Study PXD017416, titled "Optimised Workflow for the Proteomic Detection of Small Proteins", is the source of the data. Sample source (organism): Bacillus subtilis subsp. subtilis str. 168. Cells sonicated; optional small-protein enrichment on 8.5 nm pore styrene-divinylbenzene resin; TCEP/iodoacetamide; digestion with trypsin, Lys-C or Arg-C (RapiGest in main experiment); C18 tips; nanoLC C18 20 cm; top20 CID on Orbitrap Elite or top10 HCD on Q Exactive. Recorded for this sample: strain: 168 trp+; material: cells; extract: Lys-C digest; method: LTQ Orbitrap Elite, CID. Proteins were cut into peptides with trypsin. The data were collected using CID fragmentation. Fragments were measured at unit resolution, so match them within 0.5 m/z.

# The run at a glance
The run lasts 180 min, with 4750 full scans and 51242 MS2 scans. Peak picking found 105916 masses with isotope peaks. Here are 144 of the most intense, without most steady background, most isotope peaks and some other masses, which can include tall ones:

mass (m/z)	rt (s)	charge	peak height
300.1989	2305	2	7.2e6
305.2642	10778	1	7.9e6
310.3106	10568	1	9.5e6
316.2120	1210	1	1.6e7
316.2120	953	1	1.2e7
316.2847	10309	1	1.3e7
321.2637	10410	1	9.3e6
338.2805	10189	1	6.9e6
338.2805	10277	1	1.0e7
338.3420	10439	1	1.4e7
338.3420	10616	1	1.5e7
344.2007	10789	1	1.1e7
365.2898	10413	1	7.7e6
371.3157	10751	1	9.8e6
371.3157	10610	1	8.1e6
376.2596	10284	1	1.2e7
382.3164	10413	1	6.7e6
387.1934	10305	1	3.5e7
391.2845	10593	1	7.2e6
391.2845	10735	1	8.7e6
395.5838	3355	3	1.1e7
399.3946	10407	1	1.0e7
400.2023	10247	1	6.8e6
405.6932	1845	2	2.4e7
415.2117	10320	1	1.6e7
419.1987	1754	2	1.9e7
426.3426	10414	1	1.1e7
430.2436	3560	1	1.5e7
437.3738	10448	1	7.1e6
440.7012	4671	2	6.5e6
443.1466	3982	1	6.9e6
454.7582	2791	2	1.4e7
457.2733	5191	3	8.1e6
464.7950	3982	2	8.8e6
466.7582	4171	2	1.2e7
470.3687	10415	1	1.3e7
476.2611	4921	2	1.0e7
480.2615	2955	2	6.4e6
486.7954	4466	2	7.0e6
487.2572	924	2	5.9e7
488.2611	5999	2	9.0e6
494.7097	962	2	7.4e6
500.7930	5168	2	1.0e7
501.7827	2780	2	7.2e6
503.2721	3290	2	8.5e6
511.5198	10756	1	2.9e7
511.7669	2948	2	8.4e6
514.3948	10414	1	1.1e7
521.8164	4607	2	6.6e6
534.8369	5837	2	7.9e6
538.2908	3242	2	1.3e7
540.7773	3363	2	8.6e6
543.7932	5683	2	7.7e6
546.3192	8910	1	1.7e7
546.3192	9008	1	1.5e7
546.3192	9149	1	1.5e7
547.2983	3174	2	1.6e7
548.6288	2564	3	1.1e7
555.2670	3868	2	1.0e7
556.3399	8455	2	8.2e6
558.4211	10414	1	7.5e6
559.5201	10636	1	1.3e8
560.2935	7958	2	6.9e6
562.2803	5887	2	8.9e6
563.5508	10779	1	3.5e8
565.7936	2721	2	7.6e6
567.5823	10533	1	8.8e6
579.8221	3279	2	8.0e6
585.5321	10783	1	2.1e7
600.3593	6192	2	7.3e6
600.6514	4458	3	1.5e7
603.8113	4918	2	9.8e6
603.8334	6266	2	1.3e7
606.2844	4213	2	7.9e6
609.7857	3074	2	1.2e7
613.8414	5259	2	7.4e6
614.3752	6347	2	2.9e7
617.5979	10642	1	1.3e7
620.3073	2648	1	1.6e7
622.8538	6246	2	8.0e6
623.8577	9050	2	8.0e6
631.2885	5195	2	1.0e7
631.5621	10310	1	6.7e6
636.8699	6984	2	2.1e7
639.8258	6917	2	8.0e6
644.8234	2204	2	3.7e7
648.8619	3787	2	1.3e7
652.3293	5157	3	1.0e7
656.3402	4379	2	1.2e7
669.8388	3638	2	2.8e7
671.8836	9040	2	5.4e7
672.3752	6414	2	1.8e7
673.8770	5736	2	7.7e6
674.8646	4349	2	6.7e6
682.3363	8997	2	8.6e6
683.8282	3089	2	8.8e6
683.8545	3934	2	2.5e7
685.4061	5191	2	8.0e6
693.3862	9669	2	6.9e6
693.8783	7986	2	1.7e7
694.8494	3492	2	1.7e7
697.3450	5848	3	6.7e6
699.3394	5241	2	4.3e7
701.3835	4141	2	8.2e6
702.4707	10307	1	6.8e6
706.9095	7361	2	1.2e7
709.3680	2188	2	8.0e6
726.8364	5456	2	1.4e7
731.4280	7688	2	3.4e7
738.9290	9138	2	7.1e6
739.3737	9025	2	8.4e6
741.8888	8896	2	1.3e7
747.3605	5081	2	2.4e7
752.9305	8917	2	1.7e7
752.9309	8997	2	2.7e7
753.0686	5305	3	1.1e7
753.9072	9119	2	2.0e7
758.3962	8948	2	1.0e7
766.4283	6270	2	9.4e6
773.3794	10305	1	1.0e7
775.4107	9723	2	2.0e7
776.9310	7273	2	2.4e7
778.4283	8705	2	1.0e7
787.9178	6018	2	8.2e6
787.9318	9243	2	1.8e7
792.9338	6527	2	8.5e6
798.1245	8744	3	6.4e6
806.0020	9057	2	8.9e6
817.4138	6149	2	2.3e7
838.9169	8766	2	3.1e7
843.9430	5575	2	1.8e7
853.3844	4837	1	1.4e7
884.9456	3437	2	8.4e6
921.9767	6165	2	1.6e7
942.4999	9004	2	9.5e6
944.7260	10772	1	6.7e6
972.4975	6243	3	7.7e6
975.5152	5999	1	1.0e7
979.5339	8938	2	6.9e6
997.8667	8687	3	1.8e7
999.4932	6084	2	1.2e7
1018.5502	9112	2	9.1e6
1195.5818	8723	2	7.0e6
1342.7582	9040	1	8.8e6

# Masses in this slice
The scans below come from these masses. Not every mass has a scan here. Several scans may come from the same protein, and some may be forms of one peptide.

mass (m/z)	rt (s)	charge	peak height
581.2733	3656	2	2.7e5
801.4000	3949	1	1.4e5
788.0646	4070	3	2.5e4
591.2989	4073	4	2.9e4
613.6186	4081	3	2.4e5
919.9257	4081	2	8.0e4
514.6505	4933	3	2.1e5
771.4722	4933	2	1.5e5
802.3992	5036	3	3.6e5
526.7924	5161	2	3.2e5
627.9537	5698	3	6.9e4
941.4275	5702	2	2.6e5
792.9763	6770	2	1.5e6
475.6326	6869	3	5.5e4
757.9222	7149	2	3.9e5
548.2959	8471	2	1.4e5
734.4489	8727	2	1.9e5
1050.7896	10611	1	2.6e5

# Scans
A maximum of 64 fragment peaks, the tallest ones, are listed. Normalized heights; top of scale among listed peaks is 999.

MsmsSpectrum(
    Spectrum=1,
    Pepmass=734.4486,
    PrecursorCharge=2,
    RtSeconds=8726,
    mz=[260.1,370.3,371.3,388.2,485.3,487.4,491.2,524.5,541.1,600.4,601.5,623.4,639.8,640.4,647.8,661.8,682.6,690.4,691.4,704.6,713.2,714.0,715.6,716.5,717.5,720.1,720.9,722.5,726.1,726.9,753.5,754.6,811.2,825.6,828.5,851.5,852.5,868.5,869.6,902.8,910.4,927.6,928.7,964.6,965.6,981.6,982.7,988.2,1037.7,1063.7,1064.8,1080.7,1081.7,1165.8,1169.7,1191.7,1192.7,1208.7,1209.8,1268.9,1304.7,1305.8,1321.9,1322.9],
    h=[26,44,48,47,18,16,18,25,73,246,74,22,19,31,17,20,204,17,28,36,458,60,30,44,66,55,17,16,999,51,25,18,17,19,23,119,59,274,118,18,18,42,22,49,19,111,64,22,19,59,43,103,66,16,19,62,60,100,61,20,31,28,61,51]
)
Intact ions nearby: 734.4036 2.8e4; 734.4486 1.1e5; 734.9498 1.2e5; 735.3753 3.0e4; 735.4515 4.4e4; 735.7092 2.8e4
Suggested sequence: (carb)-RVLEVLDLVQLK [good, 85%]; or none of these [speculative, 15%]
Labelled peaks:
  868.5 b(7)
  600.4 y(5)
  851.5 b(7)-NH3
  869.6 b(7) M+1
  981.6 b(8)
  1080.7 b(9)
  1208.7 b(10)
  601.5 y(5) M+1
  1081.7 b(9) M+1
  982.7 b(8) M+1
  1191.7 b(10)-NH3
  1321.9 b(11)
  1209.8 b(10) M+1
  1063.7 b(9)-NH3
  852.5 b(7)-NH3 M+1
  1322.9 b(11) M+1
  964.6 b(8)-NH3
  371.3 y(3)-NH3
  388.2 y(3)
  370.3 y(3)-H2O
  1064.8 b(9)-NH3 M+1
  927.6 y(8)
  1304.7 b(11)-NH3
  640.4 b(5)
  715.6 y(6)
  1305.8 b(11)-NH3 M+1
  260.1 y(2)
  753.5 b(6)
  828.5 y(7)
  928.7 y(8) M+1
  623.4 b(5)-NH3
  1268.9 y(11)
  965.6 b(8)-NH3 M+1

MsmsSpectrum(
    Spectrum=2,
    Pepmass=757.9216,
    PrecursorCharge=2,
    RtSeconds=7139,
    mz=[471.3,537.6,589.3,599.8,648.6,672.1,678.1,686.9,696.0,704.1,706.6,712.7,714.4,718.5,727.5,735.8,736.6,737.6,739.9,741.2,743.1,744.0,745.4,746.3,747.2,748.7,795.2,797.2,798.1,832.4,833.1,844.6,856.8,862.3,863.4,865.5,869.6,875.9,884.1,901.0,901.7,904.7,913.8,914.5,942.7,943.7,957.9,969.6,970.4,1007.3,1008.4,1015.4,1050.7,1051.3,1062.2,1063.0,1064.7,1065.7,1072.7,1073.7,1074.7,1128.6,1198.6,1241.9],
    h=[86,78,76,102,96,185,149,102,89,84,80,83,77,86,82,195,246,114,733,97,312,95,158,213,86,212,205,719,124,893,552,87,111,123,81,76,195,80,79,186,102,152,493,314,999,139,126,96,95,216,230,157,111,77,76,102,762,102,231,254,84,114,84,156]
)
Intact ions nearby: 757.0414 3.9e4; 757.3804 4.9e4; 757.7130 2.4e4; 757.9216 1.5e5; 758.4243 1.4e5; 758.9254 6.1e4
Suggested sequence: (carb)-VSQLSTC(cam)PVLIVR [tentative, 40%]; or none of these [tentative, 60%]
Labelled peaks:
  1015.4 b(9)
  1128.6 b(10)
  686.9 y(12)++
  471.3 b(4)

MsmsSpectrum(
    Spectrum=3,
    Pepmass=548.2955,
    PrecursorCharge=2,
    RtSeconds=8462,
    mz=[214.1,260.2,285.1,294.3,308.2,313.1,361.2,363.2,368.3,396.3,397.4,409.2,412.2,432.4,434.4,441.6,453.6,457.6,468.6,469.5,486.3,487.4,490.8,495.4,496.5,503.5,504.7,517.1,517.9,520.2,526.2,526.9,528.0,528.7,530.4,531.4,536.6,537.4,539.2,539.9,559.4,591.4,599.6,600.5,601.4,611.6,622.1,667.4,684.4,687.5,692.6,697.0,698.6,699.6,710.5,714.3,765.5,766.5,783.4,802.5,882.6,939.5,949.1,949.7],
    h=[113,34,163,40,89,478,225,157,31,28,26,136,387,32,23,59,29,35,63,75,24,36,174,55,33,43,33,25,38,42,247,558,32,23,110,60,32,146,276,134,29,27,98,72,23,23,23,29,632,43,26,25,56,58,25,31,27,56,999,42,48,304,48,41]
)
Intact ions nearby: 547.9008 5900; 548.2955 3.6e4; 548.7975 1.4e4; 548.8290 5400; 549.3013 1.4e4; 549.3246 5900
Suggested sequence: (carb)-IGVVFQDFK [good, 90%]
Labelled peaks:
  783.4 y(6)
  684.4 y(5)
  313.1 b(3)
  412.2 b(4)
  939.5 y(8)
  539.2 prec-H2O++
  285.1 a(3)
  537.4 y(4)
  409.2 y(3)
  214.1 b(2)
  882.6 y(7)
  687.5 b(6)
  520.2 y(4)-NH3
  802.5 b(7)
  294.3 y(2)
  559.4 b(5)
  667.4 y(5)-NH3
  765.5 y(6)-H2O

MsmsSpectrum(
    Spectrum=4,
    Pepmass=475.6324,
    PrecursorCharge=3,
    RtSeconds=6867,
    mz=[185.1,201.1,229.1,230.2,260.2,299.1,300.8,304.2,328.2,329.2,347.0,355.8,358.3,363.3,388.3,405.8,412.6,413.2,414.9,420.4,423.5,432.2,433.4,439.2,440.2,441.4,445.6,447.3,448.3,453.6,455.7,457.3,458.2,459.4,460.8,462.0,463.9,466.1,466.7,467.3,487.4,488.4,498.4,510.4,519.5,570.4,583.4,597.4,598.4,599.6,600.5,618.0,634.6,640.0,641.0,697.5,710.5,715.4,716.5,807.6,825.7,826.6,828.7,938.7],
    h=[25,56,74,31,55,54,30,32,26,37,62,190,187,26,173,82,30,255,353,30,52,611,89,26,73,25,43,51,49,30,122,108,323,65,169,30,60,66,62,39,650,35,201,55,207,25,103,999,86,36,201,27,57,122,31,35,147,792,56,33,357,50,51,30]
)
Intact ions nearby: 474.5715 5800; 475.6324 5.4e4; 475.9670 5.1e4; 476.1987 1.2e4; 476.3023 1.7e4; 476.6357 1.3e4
Compared with scan 1, the neutral mass is about 43.01 Da lighter. The peaks in common include scan 1's y(2), y(3), y(5), y(6) and y(7). Shifted by that mass: that scan's b(5) to 597.4, b(6) to 710.5, b(7) to 825.7, b(8) to 938.7.
Suggested sequence: RVLEVLDLVQLK [firm, 99%]
Labelled peaks:
  597.4 b(5)
  715.4 y(6)
  487.4 y(4)
  825.7 b(7)
  414.9 y(7)++
  413.2 b(7)++
  519.5 b(9)++
  600.5 y(5)
  498.4 b(4)
  355.8 b(6)++
  358.3 y(6)++
  388.3 y(3)
  460.8 b(8)-H2O++
  710.5 b(6)
  640.0 b(11)++
  583.4 b(10)++ or y(5)-NH3
  598.4 b(5) M+1
  405.8 y(7)-H2O++
  716.5 y(6) M+1
  260.2 y(2)
  828.7 y(7)
  826.6 b(7) M+1
  488.4 y(4) M+1
  697.5 y(6)-H2O
  807.6 b(7)-H2O
  300.8 y(5)++
  938.7 b(8)

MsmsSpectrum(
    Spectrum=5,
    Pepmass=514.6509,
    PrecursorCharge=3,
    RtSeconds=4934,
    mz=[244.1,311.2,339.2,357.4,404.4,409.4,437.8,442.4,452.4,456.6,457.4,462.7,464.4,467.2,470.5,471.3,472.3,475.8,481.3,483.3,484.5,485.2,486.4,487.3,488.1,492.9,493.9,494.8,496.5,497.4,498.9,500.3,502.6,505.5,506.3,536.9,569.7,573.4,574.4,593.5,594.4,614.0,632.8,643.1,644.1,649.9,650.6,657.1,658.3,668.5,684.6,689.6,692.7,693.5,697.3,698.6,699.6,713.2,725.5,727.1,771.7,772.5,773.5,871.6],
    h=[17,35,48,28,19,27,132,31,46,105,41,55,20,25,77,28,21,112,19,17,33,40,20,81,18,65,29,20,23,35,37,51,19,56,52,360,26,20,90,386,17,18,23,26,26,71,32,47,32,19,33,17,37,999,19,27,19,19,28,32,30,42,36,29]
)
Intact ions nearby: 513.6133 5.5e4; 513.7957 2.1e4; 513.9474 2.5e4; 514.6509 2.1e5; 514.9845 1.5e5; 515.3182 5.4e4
Suggested sequence: GVSLIVVGSRGISGLK [firm, 99%]
Labelled peaks:
  693.5 y(14)++
  593.5 y(12)++
  536.9 y(11)++
  437.8 y(9)++
  475.8 b(10)-H2O++
  456.6 y(14)-H2O+++
  574.4 y(6)
  487.3 y(10)++
  649.9 y(13)++
  339.2 b(4)-H2O
  725.5 b(8)
  409.4 y(8)++
  698.6 b(15)++

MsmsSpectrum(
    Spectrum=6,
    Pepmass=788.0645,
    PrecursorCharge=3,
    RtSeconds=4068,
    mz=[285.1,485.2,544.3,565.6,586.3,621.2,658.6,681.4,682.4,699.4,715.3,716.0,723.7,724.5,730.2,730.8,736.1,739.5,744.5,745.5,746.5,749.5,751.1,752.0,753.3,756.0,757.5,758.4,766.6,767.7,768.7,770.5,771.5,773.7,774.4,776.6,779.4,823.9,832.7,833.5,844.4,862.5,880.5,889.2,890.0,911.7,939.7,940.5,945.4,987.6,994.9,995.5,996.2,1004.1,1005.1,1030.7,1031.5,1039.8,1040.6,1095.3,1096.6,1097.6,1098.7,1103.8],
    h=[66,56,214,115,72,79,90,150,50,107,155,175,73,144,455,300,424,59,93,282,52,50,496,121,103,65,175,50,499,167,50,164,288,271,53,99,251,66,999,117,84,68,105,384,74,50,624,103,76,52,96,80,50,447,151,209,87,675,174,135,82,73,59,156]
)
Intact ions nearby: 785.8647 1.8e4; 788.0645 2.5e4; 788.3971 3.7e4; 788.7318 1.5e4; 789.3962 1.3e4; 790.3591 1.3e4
Suggested sequence: GVQAETIYANGEPAHEILNHAK [good, 90%]
Labelled peaks:
  832.7 y(15)++
  1039.8 y(19)++
  939.7 y(17)++
  751.1 y(14)++
  1004.1 y(18)++
  736.1 y(20)+++
  889.2 y(16)++
  1103.8 y(20)++
  715.3 y(13)++
  681.4 b(7)-H2O
  699.4 b(7)
  658.6 y(12)++
  844.4 b(8)-H2O
  586.3 b(6)
  862.5 b(8)
  285.1 b(3)
  485.2 b(5)

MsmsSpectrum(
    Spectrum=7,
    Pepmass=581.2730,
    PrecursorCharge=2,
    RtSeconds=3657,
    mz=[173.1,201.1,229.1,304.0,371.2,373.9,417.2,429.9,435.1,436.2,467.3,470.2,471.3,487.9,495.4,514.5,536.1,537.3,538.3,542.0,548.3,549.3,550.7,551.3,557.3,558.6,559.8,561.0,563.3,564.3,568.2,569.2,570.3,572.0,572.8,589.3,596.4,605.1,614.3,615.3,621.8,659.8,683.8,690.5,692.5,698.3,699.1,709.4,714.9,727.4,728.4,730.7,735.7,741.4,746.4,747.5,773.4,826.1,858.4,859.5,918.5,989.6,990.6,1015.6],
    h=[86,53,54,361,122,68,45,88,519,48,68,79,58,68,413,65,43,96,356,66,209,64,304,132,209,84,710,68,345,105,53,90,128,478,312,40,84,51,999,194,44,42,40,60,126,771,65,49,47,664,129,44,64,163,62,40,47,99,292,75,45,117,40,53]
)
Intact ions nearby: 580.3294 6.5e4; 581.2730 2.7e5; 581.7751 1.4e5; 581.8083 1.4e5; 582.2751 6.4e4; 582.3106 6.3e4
Suggested sequence: (carb)-EMMLGSVSHK [good, 90%]
Labelled peaks:
  614.3 y(6)
  727.4 y(7)
  435.1 b(3)
  572.0 prec-H2O++
  495.4 y(9)++
  304.0 b(2)
  858.4 y(8)
  557.3 y(5)
  548.3 b(4)
  615.3 y(6) M+1
  728.4 y(7) M+1
  371.2 y(3)
  989.6 y(9)
  429.9 y(8)++
  173.1 b(1)
  596.4 y(6)-H2O
  470.2 y(4)
  859.5 y(8) M+1
  549.3 b(4) M+1
  1015.6 b(9)
  605.1 b(5)
  709.4 y(7)-H2O
  436.2 b(3) M+1
  773.4 b(7)-H2O
  417.2 b(3)-H2O
  990.6 y(9) M+1

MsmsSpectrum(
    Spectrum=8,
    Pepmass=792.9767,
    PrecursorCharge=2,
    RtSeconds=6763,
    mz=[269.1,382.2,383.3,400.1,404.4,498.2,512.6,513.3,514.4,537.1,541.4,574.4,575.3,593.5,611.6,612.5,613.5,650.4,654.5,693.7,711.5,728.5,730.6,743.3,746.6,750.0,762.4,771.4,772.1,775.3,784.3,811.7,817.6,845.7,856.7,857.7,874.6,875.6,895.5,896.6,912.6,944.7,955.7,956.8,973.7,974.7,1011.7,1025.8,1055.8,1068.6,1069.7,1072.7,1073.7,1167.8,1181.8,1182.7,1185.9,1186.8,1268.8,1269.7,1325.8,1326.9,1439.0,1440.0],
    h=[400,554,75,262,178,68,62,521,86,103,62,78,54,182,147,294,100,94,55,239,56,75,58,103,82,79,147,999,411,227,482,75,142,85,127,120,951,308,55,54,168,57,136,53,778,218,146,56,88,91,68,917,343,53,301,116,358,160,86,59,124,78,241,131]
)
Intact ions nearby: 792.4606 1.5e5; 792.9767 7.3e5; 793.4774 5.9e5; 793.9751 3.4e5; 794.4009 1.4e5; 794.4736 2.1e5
Relative to scan 5, this peptide measures about 43.01 Da heavier. Shared peaks include that scan's y(6), y(11)++, y(12)++ and y(14)++.
Suggested sequence: (carb)-GVSLIVVGSRGISGLK [good, 90%]
Labelled peaks:
  874.6 y(9)
  1072.7 y(11)
  973.7 y(10)
  382.2 b(4)-H2O
  513.3 b(5)
  784.3 prec-H2O++
  1185.9 y(12)
  1073.7 y(11) M+1
  875.6 y(9) M+1
  1181.8 b(12)
  612.5 b(6)
  1439.0 b(15)
  693.7 y(14)++
  974.7 y(10) M+1
  593.5 y(12)++
  404.4 y(4)
  1186.8 y(12) M+1
  1011.7 b(10)
  817.6 y(8)
  955.7 y(10)-H2O
  1440.0 b(15) M+1
  856.7 y(9)-H2O
  1325.8 b(14)
  1182.7 b(12) M+1
  743.3 y(15)++
  537.1 y(11)++
  613.5 b(6) M+1
  1068.6 b(11)
  1055.8 y(11)-NH3
  514.4 b(5) M+1
  1268.8 b(13)
  574.4 y(6)
  1326.9 b(14) M+1
  1069.7 b(11) M+1
  1269.7 b(13) M+1
  730.6 y(7)
  711.5 b(7)
  1167.8 y(12)-H2O
  956.8 y(10)-H2O M+1

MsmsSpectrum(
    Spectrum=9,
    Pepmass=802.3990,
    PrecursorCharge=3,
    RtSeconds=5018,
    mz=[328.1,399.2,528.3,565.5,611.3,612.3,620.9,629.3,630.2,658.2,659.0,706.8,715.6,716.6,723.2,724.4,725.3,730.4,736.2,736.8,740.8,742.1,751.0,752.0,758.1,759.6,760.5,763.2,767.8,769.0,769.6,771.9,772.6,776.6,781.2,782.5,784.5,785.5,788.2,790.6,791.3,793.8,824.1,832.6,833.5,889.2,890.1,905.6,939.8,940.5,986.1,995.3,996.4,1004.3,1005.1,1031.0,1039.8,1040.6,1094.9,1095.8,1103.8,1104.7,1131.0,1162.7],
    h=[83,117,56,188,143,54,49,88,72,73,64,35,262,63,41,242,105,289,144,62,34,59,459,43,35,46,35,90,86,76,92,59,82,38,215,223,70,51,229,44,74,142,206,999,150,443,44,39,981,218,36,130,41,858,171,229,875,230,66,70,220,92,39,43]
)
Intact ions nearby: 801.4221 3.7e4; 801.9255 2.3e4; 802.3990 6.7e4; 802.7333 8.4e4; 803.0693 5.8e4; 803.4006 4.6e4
Against scan 6, the neutral mass is about 43.00 Da heavier. The peaks in common include that scan's y(14)++, y(15)++, y(16)++, y(17)++, y(18)++, y(19)++, y(20)++ and y(20)+++. Shifted by that mass: scan 6's b(3) to 328.1, b(5) to 528.3, b(6) to 629.3, b(8) to 905.6.
Suggested sequence: (carb)-GVQAETIYANGEPAHEILNHAK [good, 85%]; or none of these [speculative, 15%]
Labelled peaks:
  832.6 y(15)++
  939.8 y(17)++
  1039.8 y(19)++
  1004.3 y(18)++
  751.0 y(14)++
  889.2 y(16)++
  715.6 y(13)++
  782.5 b(15)-H2O++
  1103.8 y(20)++
  736.2 y(20)+++
  611.3 b(6)-H2O
  399.2 b(4)
  629.3 b(6)
  328.1 b(3)
  791.3 b(15)++
  658.2 y(12)++
  528.3 b(5)
  905.6 b(8)

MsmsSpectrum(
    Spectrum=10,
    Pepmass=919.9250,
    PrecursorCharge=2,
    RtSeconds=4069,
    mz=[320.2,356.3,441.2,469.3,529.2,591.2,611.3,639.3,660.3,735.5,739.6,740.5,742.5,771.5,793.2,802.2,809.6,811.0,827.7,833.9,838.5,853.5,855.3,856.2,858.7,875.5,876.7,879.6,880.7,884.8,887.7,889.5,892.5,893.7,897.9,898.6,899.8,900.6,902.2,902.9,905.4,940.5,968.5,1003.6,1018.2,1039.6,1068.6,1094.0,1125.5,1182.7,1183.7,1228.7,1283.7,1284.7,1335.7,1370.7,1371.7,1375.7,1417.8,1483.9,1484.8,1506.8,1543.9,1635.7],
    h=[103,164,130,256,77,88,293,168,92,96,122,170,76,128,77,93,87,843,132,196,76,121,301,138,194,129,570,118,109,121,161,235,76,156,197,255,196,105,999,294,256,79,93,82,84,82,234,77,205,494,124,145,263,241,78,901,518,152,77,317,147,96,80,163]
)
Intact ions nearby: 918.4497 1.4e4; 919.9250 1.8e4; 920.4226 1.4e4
Suggested sequence: MSHISTGGGASLEFMEGK [firm, 99%]
Labelled peaks:
  1370.7 y(14)
  811.0 y(16)++
  1371.7 y(14) M+1
  1182.7 y(12)
  1483.9 y(15)
  611.3 y(5)
  1283.7 y(13)
  469.3 b(4)
  1284.7 y(13) M+1
  1068.6 y(10)
  740.5 y(6)
  356.3 b(3)
  1635.7 b(16)
  1375.7 b(14)
  1484.8 y(15) M+1
  1228.7 b(13)
  771.5 b(8)
  1183.7 y(12) M+1
  853.5 y(7)
  1506.8 b(15)
  802.2 y(16)-H2O++
  968.5 b(11)-H2O
  940.5 y(8)
  742.5 y(15)++

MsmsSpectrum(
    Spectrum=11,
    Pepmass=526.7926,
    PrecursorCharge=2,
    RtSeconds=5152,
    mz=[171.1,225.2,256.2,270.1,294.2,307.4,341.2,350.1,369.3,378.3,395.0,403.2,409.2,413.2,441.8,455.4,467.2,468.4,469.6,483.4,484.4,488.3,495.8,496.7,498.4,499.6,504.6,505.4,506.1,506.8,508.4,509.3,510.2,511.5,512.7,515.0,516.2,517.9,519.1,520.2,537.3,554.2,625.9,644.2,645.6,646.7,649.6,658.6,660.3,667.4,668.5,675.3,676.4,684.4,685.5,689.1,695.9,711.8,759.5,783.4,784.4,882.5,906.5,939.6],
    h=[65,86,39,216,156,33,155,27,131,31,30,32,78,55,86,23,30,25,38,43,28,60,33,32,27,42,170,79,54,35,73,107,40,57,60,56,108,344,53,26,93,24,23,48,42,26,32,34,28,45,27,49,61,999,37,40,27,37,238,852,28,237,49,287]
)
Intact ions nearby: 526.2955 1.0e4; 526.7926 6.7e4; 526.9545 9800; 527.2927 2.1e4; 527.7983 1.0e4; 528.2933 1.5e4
Compared with scan 3, the neutral mass is about 43.01 Da lighter. Shared peaks include scan 3's y(2), y(3), y(4), y(5), y(6), y(7) and y(8). Moved by the same mass: scan 3's b(2) to 171.1, b(3) to 270.1, b(4) to 369.3, b(5) to 516.2, b(7) to 759.5.
Suggested sequence: IGVVFQDFK [firm, 99%]
Labelled peaks:
  684.4 y(5)
  783.4 y(6)
  517.9 prec-H2O++
  939.6 y(8)
  759.5 b(7)
  882.5 y(7)
  270.1 b(3)
  294.2 y(2)
  369.3 b(4)
  516.2 b(5)
  537.3 y(4)
  441.8 y(7)++
  409.2 y(3)
  171.1 b(2)
  488.3 a(5)
  906.5 b(8)
  667.4 y(5)-NH3
  685.5 y(5) M+1
  784.4 y(6) M+1
  498.4 b(5)-H2O

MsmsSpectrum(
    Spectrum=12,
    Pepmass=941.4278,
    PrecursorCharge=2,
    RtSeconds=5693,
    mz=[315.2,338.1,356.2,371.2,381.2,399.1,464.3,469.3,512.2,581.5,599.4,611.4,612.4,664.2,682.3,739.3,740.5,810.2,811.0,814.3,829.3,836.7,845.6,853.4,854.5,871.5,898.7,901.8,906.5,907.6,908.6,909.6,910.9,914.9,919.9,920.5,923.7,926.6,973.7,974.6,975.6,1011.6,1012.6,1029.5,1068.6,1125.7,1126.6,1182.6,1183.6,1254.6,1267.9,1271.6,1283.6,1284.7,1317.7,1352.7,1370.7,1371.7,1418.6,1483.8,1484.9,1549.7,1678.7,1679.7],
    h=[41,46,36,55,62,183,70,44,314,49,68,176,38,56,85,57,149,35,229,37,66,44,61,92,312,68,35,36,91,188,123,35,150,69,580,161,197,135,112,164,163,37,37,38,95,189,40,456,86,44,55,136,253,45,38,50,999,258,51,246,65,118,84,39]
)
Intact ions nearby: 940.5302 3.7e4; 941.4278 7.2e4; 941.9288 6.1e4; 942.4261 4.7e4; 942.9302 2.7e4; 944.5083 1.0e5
Compared with scan 10, this peptide measures about 43.01 Da heavier. The peaks in common include that scan's y(5), y(6), y(10), y(12), y(13), y(14), y(15) and y(16)++. Moved by the same mass: that scan's b(3) to 399.1, b(4) to 512.2, b(8) to 814.3, b(13) to 1271.6, b(14) to 1418.6.
Suggested sequence: (carb)-MSHISTGGGASLEFMEGK [good, 90%]
Labelled peaks:
  1370.7 y(14)
  1182.6 y(12)
  512.2 b(4)
  854.5 y(17)++
  1371.7 y(14) M+1
  1283.6 y(13)
  1483.8 y(15)
  811.0 y(16)++
  1125.7 y(11)
  399.1 b(3)
  611.4 y(5)
  740.5 y(6)
  1271.6 b(13)
  1549.7 b(15)
  1068.6 y(10)
  853.4 y(7) or b(9)-H2O
  1183.6 y(12) M+1
  682.3 b(6)-H2O
  1678.7 b(16)
  464.3 y(4)
  599.4 b(5)
  871.5 b(9)
  1484.9 y(15) M+1
  381.2 b(3)-H2O
  845.6 y(17)-H2O++
  739.3 b(7)-H2O
  371.2 a(3)
  1418.6 b(14)
  1352.7 y(14)-H2O
  581.5 b(5)-H2O
  1284.7 y(13) M+1
  1254.6 b(13)-NH3
  315.2 y(3)-H2O
  1126.6 y(11) M+1
  1679.7 b(16) M+1
  1029.5 b(11)
  612.4 y(5) M+1
  814.3 b(8)

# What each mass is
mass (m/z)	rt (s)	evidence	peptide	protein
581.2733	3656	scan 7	(carb)-EMMLGSVSHK	yxiE
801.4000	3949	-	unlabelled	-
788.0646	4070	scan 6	GVQAETIYANGEPAHEILNHAK	yxiE
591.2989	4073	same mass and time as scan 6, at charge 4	GVQAETIYANGEPAHEILNHAK	yxiE
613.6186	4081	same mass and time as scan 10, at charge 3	MSHISTGGGASLEFMEGK	pgk
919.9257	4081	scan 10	MSHISTGGGASLEFMEGK	pgk
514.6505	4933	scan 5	GVSLIVVGSRGISGLK	yxiE
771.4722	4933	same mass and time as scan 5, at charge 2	GVSLIVVGSRGISGLK	yxiE
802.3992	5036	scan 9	(carb)-GVQAETIYANGEPAHEILNHAK	yxiE
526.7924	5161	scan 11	IGVVFQDFK	ftsE
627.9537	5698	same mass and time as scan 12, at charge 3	(carb)-MSHISTGGGASLEFMEGK	pgk
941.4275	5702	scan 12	(carb)-MSHISTGGGASLEFMEGK	pgk
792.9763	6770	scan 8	(carb)-GVSLIVVGSRGISGLK	yxiE
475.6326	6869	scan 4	RVLEVLDLVQLK	ftsE
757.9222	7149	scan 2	(carb)-VSQLSTC(cam)PVLIVR (only a guess)	yxiE, if the peptide is right
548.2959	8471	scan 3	(carb)-IGVVFQDFK	ftsE
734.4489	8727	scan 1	(carb)-RVLEVLDLVQLK	ftsE
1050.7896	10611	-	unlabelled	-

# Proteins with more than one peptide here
- Scans 1, 3, 4 and 11: 2 peptides of Cell division ATP-binding protein FtsE (ftsE, O34814). These scans cover residues 81-89 and 117-128 of its 228 residues.
- Scans 5, 6, 7, 8 and 9: 3 peptides of Universal stress protein YxiE (yxiE, P42297). These scans cover residues 86-107 and 110-135 of its 148 residues. Scan 2 may belong here too.